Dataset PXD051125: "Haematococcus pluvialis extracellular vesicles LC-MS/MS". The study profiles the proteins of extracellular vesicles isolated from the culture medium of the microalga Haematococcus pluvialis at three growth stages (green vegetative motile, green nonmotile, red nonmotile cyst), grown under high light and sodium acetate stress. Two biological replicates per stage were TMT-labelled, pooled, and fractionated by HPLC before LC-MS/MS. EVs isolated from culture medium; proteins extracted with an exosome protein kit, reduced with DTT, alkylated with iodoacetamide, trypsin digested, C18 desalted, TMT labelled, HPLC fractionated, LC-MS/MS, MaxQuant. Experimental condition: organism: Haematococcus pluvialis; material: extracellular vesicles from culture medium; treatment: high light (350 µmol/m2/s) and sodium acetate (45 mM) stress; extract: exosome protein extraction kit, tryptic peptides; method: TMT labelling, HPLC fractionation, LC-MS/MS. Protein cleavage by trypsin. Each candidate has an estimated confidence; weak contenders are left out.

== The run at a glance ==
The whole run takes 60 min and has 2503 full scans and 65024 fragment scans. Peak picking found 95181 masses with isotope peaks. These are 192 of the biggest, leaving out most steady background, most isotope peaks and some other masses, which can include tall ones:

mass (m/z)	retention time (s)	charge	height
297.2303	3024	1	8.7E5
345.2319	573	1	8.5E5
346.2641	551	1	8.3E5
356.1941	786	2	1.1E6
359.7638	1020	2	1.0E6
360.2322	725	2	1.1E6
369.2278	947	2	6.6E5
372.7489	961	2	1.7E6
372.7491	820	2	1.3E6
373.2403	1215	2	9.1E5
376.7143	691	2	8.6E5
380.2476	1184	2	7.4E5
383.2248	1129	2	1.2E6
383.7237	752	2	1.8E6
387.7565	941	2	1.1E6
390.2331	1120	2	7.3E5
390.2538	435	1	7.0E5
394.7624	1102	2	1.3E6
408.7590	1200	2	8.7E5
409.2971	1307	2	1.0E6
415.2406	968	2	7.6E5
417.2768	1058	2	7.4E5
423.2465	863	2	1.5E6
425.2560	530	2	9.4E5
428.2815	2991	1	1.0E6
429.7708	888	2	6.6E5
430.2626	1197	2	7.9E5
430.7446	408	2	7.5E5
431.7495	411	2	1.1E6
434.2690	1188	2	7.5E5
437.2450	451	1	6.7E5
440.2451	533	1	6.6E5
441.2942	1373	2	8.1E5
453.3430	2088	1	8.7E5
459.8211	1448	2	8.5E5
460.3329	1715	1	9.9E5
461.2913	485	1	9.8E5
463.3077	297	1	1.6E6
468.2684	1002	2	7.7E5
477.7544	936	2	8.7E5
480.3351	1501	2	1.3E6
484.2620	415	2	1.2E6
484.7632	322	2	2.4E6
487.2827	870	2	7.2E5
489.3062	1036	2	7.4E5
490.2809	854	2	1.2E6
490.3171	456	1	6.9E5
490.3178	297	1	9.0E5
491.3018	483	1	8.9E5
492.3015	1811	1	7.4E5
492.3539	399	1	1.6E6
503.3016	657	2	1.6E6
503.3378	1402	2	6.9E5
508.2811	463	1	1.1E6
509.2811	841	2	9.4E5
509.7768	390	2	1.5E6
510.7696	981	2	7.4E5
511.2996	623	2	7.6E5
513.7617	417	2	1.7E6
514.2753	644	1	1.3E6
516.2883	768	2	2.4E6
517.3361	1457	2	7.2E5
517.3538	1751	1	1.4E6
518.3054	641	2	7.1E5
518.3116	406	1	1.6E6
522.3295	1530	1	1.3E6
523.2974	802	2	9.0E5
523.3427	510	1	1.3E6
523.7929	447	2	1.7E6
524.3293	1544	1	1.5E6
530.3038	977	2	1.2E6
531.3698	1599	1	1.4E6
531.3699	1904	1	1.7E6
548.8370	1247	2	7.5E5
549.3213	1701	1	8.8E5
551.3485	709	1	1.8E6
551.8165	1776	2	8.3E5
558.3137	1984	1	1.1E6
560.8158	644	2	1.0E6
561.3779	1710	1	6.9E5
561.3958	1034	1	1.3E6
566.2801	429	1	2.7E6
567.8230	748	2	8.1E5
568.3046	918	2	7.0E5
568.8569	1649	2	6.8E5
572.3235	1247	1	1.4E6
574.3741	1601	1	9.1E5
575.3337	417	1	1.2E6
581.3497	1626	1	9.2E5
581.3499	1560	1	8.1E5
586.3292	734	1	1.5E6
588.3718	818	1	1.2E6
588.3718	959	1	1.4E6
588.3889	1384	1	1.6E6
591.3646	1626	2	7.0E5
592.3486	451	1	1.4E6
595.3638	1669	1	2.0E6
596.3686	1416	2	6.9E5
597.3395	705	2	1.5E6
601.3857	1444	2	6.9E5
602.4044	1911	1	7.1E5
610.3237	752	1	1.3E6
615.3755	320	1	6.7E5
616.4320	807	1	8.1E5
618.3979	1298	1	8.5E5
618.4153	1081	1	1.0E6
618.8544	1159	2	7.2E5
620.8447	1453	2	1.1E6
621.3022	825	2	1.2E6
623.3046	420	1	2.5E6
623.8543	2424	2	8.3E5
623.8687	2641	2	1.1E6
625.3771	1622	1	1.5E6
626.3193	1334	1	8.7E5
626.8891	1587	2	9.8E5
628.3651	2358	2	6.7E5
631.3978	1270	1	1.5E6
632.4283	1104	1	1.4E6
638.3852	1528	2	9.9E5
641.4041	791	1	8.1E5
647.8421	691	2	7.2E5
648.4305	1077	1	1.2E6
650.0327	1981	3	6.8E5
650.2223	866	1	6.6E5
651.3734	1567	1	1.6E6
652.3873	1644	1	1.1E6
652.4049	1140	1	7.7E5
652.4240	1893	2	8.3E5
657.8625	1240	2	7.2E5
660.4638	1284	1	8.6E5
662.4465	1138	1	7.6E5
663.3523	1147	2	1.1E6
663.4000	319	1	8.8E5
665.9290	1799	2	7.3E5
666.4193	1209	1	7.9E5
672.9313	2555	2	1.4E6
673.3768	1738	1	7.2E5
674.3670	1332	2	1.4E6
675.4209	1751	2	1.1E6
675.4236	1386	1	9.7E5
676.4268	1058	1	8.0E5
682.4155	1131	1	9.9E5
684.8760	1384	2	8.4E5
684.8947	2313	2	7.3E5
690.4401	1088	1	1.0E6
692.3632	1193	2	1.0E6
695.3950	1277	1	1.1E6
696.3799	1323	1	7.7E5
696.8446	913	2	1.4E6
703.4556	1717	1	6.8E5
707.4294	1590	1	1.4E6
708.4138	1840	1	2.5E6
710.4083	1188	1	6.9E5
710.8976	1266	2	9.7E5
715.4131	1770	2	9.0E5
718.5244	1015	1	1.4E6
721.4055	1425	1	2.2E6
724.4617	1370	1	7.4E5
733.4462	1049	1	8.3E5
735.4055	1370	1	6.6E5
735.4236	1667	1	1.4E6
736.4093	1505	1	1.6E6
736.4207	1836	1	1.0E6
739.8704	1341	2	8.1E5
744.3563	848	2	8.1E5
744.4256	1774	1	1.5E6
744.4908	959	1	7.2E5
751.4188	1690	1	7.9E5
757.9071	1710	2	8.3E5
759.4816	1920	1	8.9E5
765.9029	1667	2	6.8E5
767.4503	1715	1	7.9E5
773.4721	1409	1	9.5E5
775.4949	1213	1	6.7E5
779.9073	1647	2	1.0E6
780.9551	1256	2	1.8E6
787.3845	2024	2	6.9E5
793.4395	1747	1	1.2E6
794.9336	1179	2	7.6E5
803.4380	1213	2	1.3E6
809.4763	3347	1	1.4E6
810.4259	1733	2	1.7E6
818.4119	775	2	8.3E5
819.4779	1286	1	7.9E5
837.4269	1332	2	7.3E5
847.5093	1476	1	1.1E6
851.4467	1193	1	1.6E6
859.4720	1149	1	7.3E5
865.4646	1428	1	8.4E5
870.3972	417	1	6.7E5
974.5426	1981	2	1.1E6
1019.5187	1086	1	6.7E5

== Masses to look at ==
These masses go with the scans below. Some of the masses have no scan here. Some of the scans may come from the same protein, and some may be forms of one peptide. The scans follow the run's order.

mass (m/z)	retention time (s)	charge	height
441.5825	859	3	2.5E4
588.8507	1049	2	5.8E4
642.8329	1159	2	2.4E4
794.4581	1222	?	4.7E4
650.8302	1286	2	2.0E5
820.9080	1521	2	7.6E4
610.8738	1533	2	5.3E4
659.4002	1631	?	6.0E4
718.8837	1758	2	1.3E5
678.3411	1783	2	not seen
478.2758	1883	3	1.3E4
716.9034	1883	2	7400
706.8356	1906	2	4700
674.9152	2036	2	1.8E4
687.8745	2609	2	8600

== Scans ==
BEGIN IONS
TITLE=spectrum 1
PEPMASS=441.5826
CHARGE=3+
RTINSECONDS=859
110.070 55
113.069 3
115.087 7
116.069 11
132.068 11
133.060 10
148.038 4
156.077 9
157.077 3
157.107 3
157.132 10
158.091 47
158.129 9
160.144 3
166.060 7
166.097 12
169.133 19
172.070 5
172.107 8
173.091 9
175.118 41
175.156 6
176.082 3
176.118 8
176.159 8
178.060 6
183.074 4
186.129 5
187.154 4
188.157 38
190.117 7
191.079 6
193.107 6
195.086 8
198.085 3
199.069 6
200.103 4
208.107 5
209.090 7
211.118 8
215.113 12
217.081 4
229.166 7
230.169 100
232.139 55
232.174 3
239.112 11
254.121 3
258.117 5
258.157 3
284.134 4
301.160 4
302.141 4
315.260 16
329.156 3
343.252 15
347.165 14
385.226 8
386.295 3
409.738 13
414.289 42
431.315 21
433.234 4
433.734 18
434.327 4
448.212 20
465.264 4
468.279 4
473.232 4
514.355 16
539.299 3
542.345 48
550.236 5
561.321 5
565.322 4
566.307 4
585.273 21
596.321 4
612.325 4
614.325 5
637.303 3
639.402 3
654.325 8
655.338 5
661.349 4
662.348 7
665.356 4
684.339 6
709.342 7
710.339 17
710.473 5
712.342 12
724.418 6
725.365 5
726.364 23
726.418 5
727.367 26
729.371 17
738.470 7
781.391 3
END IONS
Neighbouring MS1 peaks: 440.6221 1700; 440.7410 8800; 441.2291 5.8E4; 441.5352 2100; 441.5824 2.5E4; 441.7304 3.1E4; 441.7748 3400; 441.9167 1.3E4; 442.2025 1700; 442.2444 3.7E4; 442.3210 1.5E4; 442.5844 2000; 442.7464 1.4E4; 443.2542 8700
Suggested sequence: (+229.16)-IAQPVHTN(+0.98)GR
Est. probability: 99%
Protein: glutamate synthase (ferredoxin) (A0A2K9RG53, Haematococcus lacustris)
What each peak is: 110.070 [immonium H], 157.107 [y1-H2O], 158.091 [y1-NH3], 175.118 [y1], 215.113 [y2-NH3], 230.169 [whole tag], 232.139 [y2], 284.134 [y5-H2O^2], 315.260 [a1], 329.156 [y3-H2O], 343.252 [b1], 347.165 [y3], 386.295 [a2], 414.289 [b2], 448.212 [y4], 514.355 [a3], 542.345 [b3], 585.273 [y5], 639.402 [b4], 684.339 [y6], 710.473 [a5], 738.470 [b5], 781.391 [y7]

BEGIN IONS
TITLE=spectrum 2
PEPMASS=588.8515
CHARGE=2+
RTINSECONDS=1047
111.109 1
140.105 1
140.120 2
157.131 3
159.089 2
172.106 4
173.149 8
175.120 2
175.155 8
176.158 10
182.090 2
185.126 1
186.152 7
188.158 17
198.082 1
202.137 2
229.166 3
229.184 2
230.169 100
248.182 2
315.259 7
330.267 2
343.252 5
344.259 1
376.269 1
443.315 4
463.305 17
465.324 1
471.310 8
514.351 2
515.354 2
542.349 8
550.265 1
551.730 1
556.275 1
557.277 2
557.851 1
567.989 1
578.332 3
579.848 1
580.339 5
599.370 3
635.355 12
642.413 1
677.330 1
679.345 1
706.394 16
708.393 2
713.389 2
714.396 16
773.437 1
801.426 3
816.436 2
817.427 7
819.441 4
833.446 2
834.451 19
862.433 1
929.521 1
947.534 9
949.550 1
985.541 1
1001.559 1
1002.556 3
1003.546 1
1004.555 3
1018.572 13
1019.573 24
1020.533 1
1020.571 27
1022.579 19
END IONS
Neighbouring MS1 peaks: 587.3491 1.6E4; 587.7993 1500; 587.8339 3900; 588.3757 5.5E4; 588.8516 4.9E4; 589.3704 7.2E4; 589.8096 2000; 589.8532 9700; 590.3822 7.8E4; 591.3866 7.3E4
Suggested sequence: (+229.16)-LQAGDSK(+229.16)
Est. probability: 90%
Protein: 3'(2'),5'-bisphosphate nucleotidase 1 (HaLaN_00214, A0A699Y8V5, Haematococcus lacustris)
What each peak is: 230.169 [whole tag], 315.259 [a1], 343.252 [b1], 376.269 [y1], 443.315 [a2], 463.305 [y2], 471.310 [b2], 514.351 [a3], 542.349 [b3], 578.332 [y3], 579.848 [prec-H2O^2], 580.339 [prec-NH3^2], 599.370 [b4], 635.355 [y4], 706.394 [y5], 714.396 [b5], 773.437 [a6], 801.426 [b6], 816.436 [y6-H2O], 817.427 [y6-NH3], 834.451 [y6]

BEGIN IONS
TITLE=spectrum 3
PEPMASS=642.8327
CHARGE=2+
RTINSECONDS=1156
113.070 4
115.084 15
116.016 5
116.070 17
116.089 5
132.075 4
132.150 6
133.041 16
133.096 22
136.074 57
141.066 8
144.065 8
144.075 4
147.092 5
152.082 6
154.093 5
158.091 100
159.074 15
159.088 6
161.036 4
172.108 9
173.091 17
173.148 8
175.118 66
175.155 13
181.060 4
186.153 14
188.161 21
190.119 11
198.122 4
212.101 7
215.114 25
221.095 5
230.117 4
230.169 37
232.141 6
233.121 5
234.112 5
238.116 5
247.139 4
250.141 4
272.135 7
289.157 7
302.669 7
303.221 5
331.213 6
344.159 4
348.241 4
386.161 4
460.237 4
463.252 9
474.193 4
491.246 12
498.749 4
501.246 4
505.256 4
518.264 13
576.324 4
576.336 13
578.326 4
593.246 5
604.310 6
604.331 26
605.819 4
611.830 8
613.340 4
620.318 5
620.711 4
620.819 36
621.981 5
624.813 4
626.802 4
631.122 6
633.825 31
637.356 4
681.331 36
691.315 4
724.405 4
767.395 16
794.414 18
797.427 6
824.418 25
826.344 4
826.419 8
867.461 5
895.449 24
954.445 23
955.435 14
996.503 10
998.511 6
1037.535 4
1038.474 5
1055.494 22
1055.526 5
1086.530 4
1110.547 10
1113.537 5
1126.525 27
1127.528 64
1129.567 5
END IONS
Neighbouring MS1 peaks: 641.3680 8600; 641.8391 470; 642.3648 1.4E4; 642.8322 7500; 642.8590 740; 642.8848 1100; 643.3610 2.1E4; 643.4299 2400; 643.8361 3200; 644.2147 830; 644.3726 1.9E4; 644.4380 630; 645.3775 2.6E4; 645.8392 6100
Suggested sequence: (+229.16)-TC(+57.02)LYGATGGR
Est. probability: 99%
Protein: glutamate synthase (ferredoxin) (A0A2K9RG53, Haematococcus lacustris)
What each peak is: 133.041 [immonium C(cam)], 136.074 [immonium Y], 141.066 [internal TG-H2O], 158.091 [y1-NH3], 159.074 [internal TG], 173.091 [internal AT], 175.118 [y1], 215.114 [y2-NH3], 230.169 [whole tag], 232.141 [y2], 272.135 [y3-NH3], 289.157 [y3], 303.221 [a1], 331.213 [b1], 463.252 [a2], 491.246 [b2], 501.246 [y6-NH3], 518.264 [y6], 576.336 [a3], 604.331 [b3], 633.825 [prec-H2O^2], 681.331 [y7], 767.395 [b4], 794.414 [y8], 824.418 [b5], 867.461 [a6], 895.449 [b6], 954.445 [y9], 996.503 [b7], 1110.547 [b9]

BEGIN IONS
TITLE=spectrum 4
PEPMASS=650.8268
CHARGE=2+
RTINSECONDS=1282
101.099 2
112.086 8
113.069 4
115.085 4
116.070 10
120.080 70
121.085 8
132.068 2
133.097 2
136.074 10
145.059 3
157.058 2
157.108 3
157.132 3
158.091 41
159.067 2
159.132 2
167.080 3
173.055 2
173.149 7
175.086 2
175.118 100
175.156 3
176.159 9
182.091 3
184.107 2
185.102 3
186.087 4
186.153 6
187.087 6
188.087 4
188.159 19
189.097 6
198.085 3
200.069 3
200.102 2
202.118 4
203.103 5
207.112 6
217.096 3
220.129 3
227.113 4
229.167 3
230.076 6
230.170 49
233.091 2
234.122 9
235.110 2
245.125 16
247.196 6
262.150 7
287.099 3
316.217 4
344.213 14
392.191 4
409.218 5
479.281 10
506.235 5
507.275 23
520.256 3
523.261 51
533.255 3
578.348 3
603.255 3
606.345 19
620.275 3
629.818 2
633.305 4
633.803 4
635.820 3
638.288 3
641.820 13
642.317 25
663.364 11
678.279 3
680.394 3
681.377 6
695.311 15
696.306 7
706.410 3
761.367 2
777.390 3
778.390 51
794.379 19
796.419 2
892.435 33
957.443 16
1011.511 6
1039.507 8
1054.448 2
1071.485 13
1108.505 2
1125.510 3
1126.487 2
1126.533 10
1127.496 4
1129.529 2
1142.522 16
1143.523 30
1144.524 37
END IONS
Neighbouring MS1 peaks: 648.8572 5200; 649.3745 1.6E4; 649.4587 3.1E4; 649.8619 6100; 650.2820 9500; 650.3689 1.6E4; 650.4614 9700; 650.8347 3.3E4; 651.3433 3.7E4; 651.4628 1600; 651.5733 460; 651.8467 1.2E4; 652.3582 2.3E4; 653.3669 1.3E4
Suggested sequence: (+229.16)-NYVGDNFSR
Est. probability: 99%
Protein: PDZ domain-containing protein (HaLaN_22708, A0A6A0A3Z5, Haematococcus lacustris)
What each peak is: 112.086 [immonium R-NH3], 120.080 [immonium F], 121.085 [immonium F isotope], 136.074 [immonium Y], 145.059 [internal GD-CO], 157.108 [y1-H2O], 158.091 [y1-NH3], 173.055 [internal GD], 175.118 [y1], 230.076 [internal DN], 230.170 [whole tag], 245.125 [y2-NH3], 262.150 [y2], 287.099 [internal GDN], 316.217 [a1], 344.213 [b1], 392.191 [y3-NH3], 409.218 [y3], 479.281 [a2], 506.235 [y4-NH3], 507.275 [b2], 523.261 [y4], 578.348 [a3], 606.345 [b3], 620.275 [y5-H2O], 638.288 [y5], 641.820 [prec-H2O^2], 642.317 [prec-NH3^2], 663.364 [b4], 678.279 [y6-NH3], 695.311 [y6], 761.367 [b5-NH3], 778.390 [b5], 794.379 [y7], 892.435 [b6], 957.443 [y8], 1011.511 [a7], 1039.507 [b7], 1126.533 [b8]

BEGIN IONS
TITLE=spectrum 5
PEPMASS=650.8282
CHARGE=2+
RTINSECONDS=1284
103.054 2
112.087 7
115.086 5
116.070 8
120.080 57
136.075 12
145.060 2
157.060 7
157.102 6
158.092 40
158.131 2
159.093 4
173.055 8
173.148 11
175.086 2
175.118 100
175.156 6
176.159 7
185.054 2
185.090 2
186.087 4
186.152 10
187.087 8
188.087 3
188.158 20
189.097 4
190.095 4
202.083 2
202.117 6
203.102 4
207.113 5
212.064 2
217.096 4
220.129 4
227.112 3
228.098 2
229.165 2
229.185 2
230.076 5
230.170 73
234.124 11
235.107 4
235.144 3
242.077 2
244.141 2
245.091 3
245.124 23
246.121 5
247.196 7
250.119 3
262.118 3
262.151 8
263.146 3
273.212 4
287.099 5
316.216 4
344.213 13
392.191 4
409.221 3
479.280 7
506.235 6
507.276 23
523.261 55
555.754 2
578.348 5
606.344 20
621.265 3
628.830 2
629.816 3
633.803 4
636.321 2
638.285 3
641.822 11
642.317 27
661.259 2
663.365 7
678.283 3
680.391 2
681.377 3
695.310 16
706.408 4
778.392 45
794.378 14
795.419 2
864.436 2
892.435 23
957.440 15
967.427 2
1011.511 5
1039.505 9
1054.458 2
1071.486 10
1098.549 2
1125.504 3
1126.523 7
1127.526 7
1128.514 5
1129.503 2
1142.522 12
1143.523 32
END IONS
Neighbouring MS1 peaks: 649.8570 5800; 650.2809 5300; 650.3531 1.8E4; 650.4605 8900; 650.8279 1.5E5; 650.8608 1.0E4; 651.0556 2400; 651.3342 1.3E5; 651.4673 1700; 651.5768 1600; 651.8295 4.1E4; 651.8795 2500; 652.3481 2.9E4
Same precursor as scan 4 and at about the same time. Shared peaks include scan 4's y1, y2, y3, y4, y5, y6, y7 and y8.
Suggested sequence: (+229.16)-NYVGDNFSR
Est. probability: 99%
Protein: PDZ domain-containing protein (HaLaN_22708, A0A6A0A3Z5, Haematococcus lacustris)
What each peak is: 112.087 [immonium R-NH3], 120.080 [immonium F], 136.075 [immonium Y], 145.060 [internal GD-CO], 158.092 [y1-NH3], 173.055 [internal GD], 175.118 [y1], 202.083 [internal DN-CO], 207.113 [internal FS-CO], 217.096 [internal FS-H2O], 230.076 [internal DN], 230.170 [whole tag], 234.124 [internal NF-CO], 235.107 [internal FS], 244.141 [y2-H2O], 245.124 [y2-NH3], 262.118 [internal NF], 262.151 [y2], 287.099 [internal GDN], 316.216 [a1], 344.213 [b1], 392.191 [y3-NH3], 409.221 [y3], 479.280 [a2], 506.235 [y4-NH3], 507.276 [b2], 523.261 [y4], 578.348 [a3], 606.344 [b3], 621.265 [y5-NH3], 638.285 [y5], 641.822 [prec-H2O^2], 642.317 [prec-NH3^2], 663.365 [b4], 678.283 [y6-NH3], 695.310 [y6], 778.392 [b5], 794.378 [y7], 864.436 [a6], 892.435 [b6], 957.440 [y8], 1011.511 [a7], 1039.505 [b7]

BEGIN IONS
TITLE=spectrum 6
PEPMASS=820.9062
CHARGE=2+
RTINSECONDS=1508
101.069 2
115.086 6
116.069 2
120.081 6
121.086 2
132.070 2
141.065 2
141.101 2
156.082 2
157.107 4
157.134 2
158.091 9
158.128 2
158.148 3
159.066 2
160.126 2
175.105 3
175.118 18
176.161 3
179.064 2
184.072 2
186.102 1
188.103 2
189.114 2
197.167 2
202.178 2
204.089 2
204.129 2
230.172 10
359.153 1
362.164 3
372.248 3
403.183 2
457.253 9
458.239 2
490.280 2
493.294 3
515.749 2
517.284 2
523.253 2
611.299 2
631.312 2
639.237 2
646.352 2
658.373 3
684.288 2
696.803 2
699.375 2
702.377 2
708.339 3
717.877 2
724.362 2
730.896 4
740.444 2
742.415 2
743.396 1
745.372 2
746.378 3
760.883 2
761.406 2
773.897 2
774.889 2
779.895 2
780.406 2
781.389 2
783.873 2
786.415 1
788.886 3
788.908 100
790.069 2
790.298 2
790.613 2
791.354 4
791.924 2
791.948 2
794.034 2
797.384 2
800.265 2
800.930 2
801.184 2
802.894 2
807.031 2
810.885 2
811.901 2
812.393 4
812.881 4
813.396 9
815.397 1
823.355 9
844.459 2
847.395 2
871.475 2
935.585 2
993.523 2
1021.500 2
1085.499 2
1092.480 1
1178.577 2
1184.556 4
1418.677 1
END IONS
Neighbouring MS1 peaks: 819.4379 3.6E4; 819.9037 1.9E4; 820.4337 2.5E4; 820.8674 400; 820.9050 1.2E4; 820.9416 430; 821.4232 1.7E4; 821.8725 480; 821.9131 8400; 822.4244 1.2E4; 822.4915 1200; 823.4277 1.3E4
Suggested sequence: (+229.16)-SM(+15.99)FC(+57.02)QSVVPGGAR
Est. probability: 90%
Protein: Golgi apparatus protein 1 (HaLaN_05313, A0A699YL69, Haematococcus lacustris)
What each peak is: 101.069 [immonium Q], 120.081 [immonium F], 157.107 [y1-H2O], 158.091 [y1-NH3], 175.118 [y1], 457.253 [y5], 515.749 [y10^2], 611.299 [b3], 742.415 [y8], 788.908 [prec-CH4SO^2], 811.901 [prec-H2O^2], 812.393 [prec-NH3^2], 1085.499 [b7], 1184.556 [b8]

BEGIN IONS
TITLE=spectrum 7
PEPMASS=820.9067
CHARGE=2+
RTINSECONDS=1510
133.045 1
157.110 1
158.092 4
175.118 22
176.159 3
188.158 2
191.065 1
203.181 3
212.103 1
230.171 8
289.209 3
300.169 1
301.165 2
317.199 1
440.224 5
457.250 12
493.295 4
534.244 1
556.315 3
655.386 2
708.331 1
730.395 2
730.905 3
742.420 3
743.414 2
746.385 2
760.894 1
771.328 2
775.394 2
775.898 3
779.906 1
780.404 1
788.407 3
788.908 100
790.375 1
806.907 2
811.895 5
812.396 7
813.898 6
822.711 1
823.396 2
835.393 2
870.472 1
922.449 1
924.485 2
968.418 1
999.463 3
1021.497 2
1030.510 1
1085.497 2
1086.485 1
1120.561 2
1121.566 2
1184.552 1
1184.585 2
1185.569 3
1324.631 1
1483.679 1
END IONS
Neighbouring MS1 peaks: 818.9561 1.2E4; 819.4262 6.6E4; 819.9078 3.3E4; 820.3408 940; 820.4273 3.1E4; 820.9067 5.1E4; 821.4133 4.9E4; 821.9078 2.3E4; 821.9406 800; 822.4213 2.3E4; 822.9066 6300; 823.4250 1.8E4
The same precursor as scan 6 and at about the same time. The peaks in common include scan 6's b7, b8, y1, y5 and y8.
Suggested sequence: (+229.16)-SM(+15.99)FC(+57.02)QSVVPGGAR
Est. probability: 99%
Protein: Golgi apparatus protein 1 (HaLaN_05313, A0A699YL69, Haematococcus lacustris)
What each peak is: 158.092 [y1-NH3], 175.118 [y1], 212.103 [internal PGG], 230.171 [whole tag], 289.209 [a1], 317.199 [b1], 440.224 [y5-NH3], 457.250 [y5], 556.315 [y6], 655.386 [y7], 742.420 [y8], 771.328 [b4], 788.908 [prec-CH4SO^2], 811.895 [prec-H2O^2], 812.396 [prec-NH3^2], 835.393 [b5-CH4SO], 870.472 [y9], 968.418 [b6-H2O], 1021.497 [b7-CH4SO], 1030.510 [y10], 1085.497 [b7], 1120.561 [b8-CH4SO], 1121.566 [b8-CH4SO isotope], 1184.552 [b8], 1324.631 [y12]

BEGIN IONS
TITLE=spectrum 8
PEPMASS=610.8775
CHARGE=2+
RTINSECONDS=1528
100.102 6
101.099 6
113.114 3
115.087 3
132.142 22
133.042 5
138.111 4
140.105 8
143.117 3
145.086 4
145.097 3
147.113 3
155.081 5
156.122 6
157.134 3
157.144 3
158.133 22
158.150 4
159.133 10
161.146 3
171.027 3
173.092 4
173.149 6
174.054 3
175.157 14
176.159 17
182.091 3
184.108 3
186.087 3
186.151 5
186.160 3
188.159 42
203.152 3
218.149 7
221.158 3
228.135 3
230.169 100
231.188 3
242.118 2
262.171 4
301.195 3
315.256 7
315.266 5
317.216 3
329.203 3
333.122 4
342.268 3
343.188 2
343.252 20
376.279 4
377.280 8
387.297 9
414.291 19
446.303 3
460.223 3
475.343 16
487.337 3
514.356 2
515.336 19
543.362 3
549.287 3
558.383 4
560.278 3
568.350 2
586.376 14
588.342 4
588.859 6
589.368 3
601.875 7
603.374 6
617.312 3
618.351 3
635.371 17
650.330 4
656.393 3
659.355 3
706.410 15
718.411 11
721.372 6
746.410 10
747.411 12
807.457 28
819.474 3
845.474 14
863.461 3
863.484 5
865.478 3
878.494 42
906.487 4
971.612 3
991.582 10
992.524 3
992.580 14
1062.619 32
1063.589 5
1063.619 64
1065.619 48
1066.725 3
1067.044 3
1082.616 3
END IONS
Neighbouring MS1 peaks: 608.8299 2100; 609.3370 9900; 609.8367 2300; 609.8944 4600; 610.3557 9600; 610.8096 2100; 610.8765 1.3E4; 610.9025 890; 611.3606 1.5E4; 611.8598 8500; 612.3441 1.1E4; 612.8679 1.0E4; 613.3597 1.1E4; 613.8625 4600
Suggested sequence: (+229.16)-LATAC(+57.02)VK(+229.16)
Est. probability: 90%
Protein: Golgi apparatus protein 1 (HaLaN_05313, A0A699YL69, Haematococcus lacustris)
What each peak is: 133.042 [immonium C(cam)], 230.169 [whole tag], 315.256 [a1], 333.122 [internal TAC(+57.02)], 343.252 [b1], 376.279 [y1], 414.291 [b2], 475.343 [y2], 487.337 [a3], 515.336 [b3], 558.383 [a4], 586.376 [b4], 601.875 [prec-H2O^2], 618.351 [y3-NH3], 635.371 [y3], 706.410 [y4], 718.411 [a5], 746.410 [b5], 807.457 [y5], 845.474 [b6], 878.494 [y6]

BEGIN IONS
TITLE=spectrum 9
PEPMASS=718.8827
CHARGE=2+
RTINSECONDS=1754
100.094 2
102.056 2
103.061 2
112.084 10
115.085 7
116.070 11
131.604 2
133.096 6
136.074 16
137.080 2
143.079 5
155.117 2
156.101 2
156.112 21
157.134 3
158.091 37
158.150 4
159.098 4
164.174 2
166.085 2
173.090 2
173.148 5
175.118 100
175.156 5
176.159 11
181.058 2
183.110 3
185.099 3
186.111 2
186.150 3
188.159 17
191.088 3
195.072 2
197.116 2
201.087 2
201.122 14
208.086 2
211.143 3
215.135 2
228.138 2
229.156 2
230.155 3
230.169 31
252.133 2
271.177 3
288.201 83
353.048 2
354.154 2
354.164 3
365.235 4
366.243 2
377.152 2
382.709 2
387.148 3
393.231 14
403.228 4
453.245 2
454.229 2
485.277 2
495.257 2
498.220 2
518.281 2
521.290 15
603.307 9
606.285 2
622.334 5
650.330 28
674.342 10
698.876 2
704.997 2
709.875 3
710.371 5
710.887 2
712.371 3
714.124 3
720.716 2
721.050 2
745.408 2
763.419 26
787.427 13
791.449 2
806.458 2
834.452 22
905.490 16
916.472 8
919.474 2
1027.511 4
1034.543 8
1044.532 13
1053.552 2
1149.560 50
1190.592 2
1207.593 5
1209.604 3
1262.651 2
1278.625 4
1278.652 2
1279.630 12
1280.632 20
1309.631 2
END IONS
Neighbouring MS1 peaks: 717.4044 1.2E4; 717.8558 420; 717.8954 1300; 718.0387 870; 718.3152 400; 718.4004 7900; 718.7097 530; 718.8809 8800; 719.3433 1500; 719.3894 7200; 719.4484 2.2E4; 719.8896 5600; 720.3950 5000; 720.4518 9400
Suggested sequence: (+229.16)-YQELAAEDIR
Est. probability: 99%
Protein: Golgi apparatus protein 1 (HaLaN_05313, A0A699YL69, Haematococcus lacustris)
What each peak is: 102.056 [immonium E], 136.074 [immonium Y], 158.091 [y1-NH3], 173.090 [internal AE-CO], 175.118 [y1], 201.087 [internal AE], 230.169 [whole tag], 271.177 [y2-NH3], 288.201 [y2], 365.235 [a1], 387.148 [internal AAED], 393.231 [b1], 403.228 [y3], 521.290 [b2], 603.307 [y5], 622.334 [a3], 650.330 [b3], 674.342 [y6], 709.875 [prec-H2O^2], 710.371 [prec-NH3^2], 745.408 [b4-H2O], 763.419 [b4], 787.427 [y7], 806.458 [a5], 834.452 [b5], 905.490 [b6], 916.472 [y8], 1027.511 [y9-NH3], 1034.543 [b7], 1044.532 [y9], 1149.560 [b8], 1262.651 [b9]

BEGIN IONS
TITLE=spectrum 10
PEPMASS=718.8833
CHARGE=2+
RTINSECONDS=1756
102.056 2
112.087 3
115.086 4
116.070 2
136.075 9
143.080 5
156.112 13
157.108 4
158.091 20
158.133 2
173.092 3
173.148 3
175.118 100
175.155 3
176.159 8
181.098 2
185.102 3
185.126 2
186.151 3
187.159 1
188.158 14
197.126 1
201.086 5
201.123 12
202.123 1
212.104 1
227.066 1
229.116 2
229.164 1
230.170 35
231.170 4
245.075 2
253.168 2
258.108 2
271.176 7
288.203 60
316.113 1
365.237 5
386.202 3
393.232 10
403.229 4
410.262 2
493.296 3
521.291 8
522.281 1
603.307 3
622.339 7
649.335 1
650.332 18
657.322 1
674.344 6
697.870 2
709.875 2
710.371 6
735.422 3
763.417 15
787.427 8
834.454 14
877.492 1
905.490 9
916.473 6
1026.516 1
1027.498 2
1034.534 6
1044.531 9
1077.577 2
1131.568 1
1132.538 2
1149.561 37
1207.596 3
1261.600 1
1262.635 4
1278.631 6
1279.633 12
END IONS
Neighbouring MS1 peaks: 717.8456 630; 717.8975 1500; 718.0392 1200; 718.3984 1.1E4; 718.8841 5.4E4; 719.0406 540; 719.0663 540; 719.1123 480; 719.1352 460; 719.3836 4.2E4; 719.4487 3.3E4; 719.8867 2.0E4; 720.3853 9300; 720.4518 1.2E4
The same precursor as scan 9 and at about the same time. Shared peaks include that scan's y1, y2, y3, y5, y6, y7, y8 and y9.
Suggested sequence: (+229.16)-YQELAAEDIR
Est. probability: 99%
Protein: Golgi apparatus protein 1 (HaLaN_05313, A0A699YL69, Haematococcus lacustris)
What each peak is: 102.056 [immonium E], 112.087 [immonium R-NH3], 115.086 [internal AA-CO], 136.075 [immonium Y], 143.080 [internal AA], 157.108 [y1-H2O], 158.091 [y1-NH3], 173.092 [internal AE-CO], 175.118 [y1], 185.126 [internal LA], 201.086 [internal AE], 201.123 [internal DI-CO], 227.066 [internal ED-H2O], 229.116 [internal DI], 230.170 [whole tag], 245.075 [internal ED], 258.108 [internal QE], 271.176 [y2-NH3], 288.203 [y2], 316.113 [internal AED], 365.237 [a1], 386.202 [y3-NH3], 393.232 [b1], 403.229 [y3], 493.296 [a2], 521.291 [b2], 603.307 [y5], 622.339 [a3], 650.332 [b3], 657.322 [y6-NH3], 674.344 [y6], 709.875 [prec-H2O^2], 710.371 [prec-NH3^2], 735.422 [a4], 763.417 [b4], 787.427 [y7], 834.454 [b5], 877.492 [a6], 905.490 [b6], 916.473 [y8], 1026.516 [y9-H2O], 1027.498 [y9-NH3], 1034.534 [b7], 1044.531 [y9], 1132.538 [b8-NH3], 1149.561 [b8], 1262.635 [b9]

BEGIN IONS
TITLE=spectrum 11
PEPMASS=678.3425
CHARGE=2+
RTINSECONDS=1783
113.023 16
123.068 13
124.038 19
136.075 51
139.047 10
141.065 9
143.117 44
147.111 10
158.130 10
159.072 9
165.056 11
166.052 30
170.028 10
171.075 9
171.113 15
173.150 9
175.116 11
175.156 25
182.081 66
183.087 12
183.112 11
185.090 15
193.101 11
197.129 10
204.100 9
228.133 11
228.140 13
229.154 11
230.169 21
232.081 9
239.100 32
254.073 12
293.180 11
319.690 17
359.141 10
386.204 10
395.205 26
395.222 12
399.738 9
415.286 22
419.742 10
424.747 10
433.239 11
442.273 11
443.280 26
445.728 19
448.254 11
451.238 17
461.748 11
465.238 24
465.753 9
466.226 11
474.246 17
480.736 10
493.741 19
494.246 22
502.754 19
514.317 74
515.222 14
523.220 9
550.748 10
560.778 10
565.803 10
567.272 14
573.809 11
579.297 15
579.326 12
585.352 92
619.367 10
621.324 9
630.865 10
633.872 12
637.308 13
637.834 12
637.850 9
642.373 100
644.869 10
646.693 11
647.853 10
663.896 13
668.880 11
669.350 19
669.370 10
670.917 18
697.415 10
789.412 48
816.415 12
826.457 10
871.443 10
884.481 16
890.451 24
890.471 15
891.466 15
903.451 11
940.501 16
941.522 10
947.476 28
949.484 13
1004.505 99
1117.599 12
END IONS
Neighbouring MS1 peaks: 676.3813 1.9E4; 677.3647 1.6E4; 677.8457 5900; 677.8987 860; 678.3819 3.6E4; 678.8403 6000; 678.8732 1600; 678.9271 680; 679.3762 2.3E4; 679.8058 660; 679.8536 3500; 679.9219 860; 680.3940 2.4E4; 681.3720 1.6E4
Suggested sequence: (+229.16)-NVAAGM(+15.99)TGGLGY
Est. probability: 99%
Protein: glutamate synthase (ferredoxin) (A0A2K9RG53, Haematococcus lacustris)
What each peak is: 136.075 [immonium Y], 182.081 [y1], 228.133 [internal GGL], 230.169 [whole tag], 239.100 [y2], 415.286 [a2], 443.280 [b2], 466.226 [y5], 514.317 [b3], 567.272 [y6], 585.352 [b4], 642.373 [b5], 669.350 [prec-H2O^2], 789.412 [b6], 826.457 [b7-CH4SO], 890.451 [b7], 940.501 [b9-CH4SO], 947.476 [b8], 1004.505 [b9], 1117.599 [b10]

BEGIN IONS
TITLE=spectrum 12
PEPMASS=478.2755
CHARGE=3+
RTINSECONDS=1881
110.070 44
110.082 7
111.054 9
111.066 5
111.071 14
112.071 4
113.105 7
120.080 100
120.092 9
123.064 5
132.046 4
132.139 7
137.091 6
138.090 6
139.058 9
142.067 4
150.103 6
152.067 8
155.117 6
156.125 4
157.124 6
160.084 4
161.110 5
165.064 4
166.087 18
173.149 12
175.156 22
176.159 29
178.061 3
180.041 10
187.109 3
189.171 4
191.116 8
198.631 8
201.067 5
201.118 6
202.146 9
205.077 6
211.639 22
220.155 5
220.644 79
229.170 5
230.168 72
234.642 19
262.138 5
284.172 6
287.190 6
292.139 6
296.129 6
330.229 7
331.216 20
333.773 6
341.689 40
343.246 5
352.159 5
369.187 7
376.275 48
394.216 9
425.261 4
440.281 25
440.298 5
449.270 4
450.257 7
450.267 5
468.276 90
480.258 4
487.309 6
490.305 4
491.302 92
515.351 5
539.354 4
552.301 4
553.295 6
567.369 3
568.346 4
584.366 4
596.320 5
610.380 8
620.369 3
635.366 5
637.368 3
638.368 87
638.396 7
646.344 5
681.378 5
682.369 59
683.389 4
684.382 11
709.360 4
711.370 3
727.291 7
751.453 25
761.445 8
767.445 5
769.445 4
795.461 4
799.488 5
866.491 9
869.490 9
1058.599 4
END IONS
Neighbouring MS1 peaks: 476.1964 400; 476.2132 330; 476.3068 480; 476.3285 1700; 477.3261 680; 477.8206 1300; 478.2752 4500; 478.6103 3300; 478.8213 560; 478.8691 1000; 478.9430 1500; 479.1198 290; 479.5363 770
Suggested sequence: (+229.16)-THVDIFDK(+229.16)
Est. probability: 99%
Protein: Uridine 5'-monophosphate synthase (HaLaN_18624, A0A699ZGK2, Haematococcus lacustris)
What each peak is: 110.070 [immonium H], 120.080 [immonium F], 230.168 [whole tag], 234.642 [b2^2], 284.172 [b3^2], 331.216 [b1], 341.689 [b4^2], 352.159 [internal HVD], 376.275 [y1], 440.281 [a2], 450.267 [b2-H2O], 468.276 [b2], 491.302 [y2], 539.354 [a3], 638.368 [y3], 682.369 [b4], 751.453 [y4], 795.461 [b5], 866.491 [y5]

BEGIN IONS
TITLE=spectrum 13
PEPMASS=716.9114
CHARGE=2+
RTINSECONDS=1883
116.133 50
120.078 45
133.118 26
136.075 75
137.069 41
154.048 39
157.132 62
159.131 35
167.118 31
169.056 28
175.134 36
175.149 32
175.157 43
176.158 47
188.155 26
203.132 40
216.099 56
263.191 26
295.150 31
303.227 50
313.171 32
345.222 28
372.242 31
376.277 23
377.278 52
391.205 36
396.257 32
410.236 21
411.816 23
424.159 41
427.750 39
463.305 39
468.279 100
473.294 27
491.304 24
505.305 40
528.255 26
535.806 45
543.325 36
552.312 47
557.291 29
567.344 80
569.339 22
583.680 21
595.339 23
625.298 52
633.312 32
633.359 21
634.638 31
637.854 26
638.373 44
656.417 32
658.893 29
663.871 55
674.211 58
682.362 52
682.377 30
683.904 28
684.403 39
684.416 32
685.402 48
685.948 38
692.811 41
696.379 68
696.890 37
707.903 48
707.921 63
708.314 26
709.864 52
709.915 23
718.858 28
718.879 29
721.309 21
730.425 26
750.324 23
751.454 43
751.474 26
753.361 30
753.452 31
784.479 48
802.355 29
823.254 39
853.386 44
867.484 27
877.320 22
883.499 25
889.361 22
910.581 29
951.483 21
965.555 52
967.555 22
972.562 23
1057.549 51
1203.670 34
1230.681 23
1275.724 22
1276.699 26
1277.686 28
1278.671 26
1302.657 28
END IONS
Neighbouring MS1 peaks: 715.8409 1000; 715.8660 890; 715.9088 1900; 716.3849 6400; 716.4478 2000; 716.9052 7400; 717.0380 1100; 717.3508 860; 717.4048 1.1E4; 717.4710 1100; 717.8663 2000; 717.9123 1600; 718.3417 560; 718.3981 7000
Same neutral mass as scan 12, in a different charge state and at about the same time. The peaks in common include that scan's b2, b4, y1, y2, y3 and y4.
Suggested sequence: (+229.16)-THVDIFDK(+229.16)
Est. probability: 98%
Protein: Uridine 5'-monophosphate synthase (HaLaN_18624, A0A699ZGK2, Haematococcus lacustris)
What each peak is: 303.227 [a1], 376.277 [y1], 468.279 [b2], 473.294 [y2-H2O], 491.304 [y2], 567.344 [b3], 638.373 [y3], 682.377 [b4], 707.903 [prec-H2O^2], 751.454 [y4], 965.555 [y6], 1057.549 [b7]

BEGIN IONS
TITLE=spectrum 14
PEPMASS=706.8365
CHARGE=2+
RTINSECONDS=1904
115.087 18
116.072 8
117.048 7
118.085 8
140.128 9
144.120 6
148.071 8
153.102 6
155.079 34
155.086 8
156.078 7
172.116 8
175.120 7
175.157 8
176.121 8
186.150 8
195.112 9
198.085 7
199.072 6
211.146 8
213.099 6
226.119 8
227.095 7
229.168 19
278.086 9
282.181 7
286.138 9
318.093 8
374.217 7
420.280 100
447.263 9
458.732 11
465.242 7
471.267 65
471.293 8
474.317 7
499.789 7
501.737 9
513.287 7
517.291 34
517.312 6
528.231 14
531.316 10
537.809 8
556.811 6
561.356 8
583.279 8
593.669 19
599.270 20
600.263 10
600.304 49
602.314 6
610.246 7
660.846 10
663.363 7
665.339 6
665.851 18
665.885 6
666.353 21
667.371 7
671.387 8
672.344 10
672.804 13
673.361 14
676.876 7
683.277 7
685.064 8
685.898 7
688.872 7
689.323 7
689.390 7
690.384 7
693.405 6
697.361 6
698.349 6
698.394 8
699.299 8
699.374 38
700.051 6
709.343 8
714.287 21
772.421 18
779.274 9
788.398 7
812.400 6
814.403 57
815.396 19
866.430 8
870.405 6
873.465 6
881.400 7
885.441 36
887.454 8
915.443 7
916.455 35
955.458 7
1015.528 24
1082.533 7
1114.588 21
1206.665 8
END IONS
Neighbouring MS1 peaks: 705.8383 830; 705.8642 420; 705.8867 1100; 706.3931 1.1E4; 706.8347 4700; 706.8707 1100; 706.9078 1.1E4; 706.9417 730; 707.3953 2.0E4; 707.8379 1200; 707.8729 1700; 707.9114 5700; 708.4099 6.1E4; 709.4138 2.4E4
Suggested sequence: (+229.16)-FC(+47.98)ADVEPGAAR
Est. probability: 90%
Protein: Golgi apparatus protein 1 (HaLaN_05313, A0A699YL69, Haematococcus lacustris)
What each peak is: 175.120 [y1], 226.119 [internal PGA], 286.138 [internal ADV], 374.217 [y4], 471.267 [y5], 528.231 [b2], 583.279 [y6-NH3], 599.270 [b3], 600.304 [y6], 699.374 [y7], 714.287 [b4], 814.403 [y8], 885.441 [y9]

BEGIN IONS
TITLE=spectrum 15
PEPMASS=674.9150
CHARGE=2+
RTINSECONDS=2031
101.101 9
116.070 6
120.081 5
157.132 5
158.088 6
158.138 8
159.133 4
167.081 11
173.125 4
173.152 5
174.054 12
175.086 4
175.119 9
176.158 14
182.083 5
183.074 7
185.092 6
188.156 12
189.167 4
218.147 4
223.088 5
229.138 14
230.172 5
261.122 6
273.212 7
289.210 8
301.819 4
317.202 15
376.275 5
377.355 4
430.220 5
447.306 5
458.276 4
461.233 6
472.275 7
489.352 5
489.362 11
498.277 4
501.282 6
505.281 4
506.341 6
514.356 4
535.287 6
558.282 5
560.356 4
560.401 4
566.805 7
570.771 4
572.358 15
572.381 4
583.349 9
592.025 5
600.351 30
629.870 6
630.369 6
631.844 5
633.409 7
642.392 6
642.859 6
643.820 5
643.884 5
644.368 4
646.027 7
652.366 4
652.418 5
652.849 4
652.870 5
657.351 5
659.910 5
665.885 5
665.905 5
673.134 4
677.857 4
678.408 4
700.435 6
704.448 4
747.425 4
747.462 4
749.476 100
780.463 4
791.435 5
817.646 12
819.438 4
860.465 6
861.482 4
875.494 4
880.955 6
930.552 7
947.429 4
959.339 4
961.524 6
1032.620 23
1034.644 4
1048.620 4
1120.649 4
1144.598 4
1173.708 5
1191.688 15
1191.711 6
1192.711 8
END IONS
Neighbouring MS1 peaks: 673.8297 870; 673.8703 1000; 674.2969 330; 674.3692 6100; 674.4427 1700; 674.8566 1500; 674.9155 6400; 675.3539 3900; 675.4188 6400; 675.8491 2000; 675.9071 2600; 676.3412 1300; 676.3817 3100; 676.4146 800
Suggested sequence: (+229.16)-SPSVPYLK(+229.16)
Est. probability: 70%
Protein: glutamate synthase (ferredoxin) (A0A2K9RG53, Haematococcus lacustris), if the peptide is right
What each peak is: 289.210 [a1], 317.202 [b1], 376.275 [y1], 489.362 [y2], 501.282 [b3], 572.358 [a4], 600.351 [b4], 652.418 [y3], 657.351 [internal PSVPYL], 665.905 [prec-H2O^2], 749.476 [y4], 860.465 [b6], 1032.620 [y7]

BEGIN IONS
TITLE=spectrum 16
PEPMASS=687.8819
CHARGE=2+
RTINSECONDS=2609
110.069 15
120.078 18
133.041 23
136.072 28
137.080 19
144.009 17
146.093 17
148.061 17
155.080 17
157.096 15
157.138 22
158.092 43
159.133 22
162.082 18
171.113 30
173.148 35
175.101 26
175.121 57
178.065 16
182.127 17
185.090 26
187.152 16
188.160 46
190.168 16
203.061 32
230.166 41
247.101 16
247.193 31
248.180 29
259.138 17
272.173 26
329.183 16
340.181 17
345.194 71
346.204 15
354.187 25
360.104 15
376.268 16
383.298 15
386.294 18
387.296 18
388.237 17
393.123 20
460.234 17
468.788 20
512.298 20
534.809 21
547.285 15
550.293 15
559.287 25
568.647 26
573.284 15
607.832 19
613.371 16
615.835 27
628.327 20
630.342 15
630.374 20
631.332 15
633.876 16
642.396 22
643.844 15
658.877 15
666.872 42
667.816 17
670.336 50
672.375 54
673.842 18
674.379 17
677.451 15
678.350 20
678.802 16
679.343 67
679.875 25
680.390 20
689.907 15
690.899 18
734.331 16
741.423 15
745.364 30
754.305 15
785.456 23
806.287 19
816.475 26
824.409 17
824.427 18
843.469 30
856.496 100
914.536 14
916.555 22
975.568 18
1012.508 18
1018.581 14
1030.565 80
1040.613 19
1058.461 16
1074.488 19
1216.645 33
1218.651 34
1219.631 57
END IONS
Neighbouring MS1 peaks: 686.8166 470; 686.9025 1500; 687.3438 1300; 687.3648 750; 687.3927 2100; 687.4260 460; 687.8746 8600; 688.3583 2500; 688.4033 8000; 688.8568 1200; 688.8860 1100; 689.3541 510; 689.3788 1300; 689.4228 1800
Suggested sequence: (+229.16)-N(+0.98)DVILALAC(+57.02)R
Est. probability: 99%
Protein: Golgi apparatus protein 1 (HaLaN_05313, A0A699YL69, Haematococcus lacustris)
What each peak is: 133.041 [immonium C(cam)], 158.092 [y1-NH3], 175.121 [y1], 345.194 [b1], 559.287 [b3], 573.284 [y5-NH3], 672.375 [b4], 785.456 [b5], 816.475 [y7], 856.496 [b6], 1030.565 [y9], 1040.613 [b8]

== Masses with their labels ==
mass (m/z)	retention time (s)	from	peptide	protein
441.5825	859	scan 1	(+229.16)-IAQPVHTN(+0.98)GR	glutamate synthase (ferredoxin) (A0A2K9RG53)
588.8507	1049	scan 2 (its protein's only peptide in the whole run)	(+229.16)-LQAGDSK(+229.16)	3'(2'),5'-bisphosphate nucleotidase 1 (A0A699Y8V5) (rests on one peptide)
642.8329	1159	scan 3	(+229.16)-TC(+57.02)LYGATGGR	glutamate synthase (ferredoxin) (A0A2K9RG53)
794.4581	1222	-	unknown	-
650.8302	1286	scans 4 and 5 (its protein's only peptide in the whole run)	(+229.16)-NYVGDNFSR	PDZ domain-containing protein (A0A6A0A3Z5) (rests on one peptide)
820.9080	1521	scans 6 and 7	(+229.16)-SM(+15.99)FC(+57.02)QSVVPGGAR	Golgi apparatus protein 1 (A0A699YL69)
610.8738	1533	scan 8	(+229.16)-LATAC(+57.02)VK(+229.16)	Golgi apparatus protein 1 (A0A699YL69)
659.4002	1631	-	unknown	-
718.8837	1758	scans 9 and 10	(+229.16)-YQELAAEDIR	Golgi apparatus protein 1 (A0A699YL69)
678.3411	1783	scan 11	(+229.16)-NVAAGM(+15.99)TGGLGY	glutamate synthase (ferredoxin) (A0A2K9RG53)
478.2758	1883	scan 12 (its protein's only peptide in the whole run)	(+229.16)-THVDIFDK(+229.16)	Uridine 5'-monophosphate synthase (A0A699ZGK2) (rests on one peptide)
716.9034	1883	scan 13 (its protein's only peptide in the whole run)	(+229.16)-THVDIFDK(+229.16)	Uridine 5'-monophosphate synthase (A0A699ZGK2) (rests on one peptide)
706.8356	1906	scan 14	(+229.16)-FC(+47.98)ADVEPGAAR	Golgi apparatus protein 1 (A0A699YL69)
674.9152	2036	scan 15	(+229.16)-SPSVPYLK(+229.16) (uncertain)	glutamate synthase (ferredoxin) (A0A2K9RG53), if the peptide is right
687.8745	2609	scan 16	(+229.16)-N(+0.98)DVILALAC(+57.02)R	Golgi apparatus protein 1 (A0A699YL69)

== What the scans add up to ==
- Scans 1, 3 and 11: 3 peptides of glutamate synthase (ferredoxin) (A0A2K9RG53, Haematococcus lacustris). These scans cover residues 1348-1357, 1475-1484 and 1531-1542 of its 1637 residues. Scan 15 may belong here too.
- Scans 6, 7, 8, 9, 10, 14 and 16: 5 peptides of Golgi apparatus protein 1 (HaLaN_05313, A0A699YL69, Haematococcus lacustris). These scans cover residues 131-141, 312-321, 444-450, 492-501 and 563-575 of its 805 residues.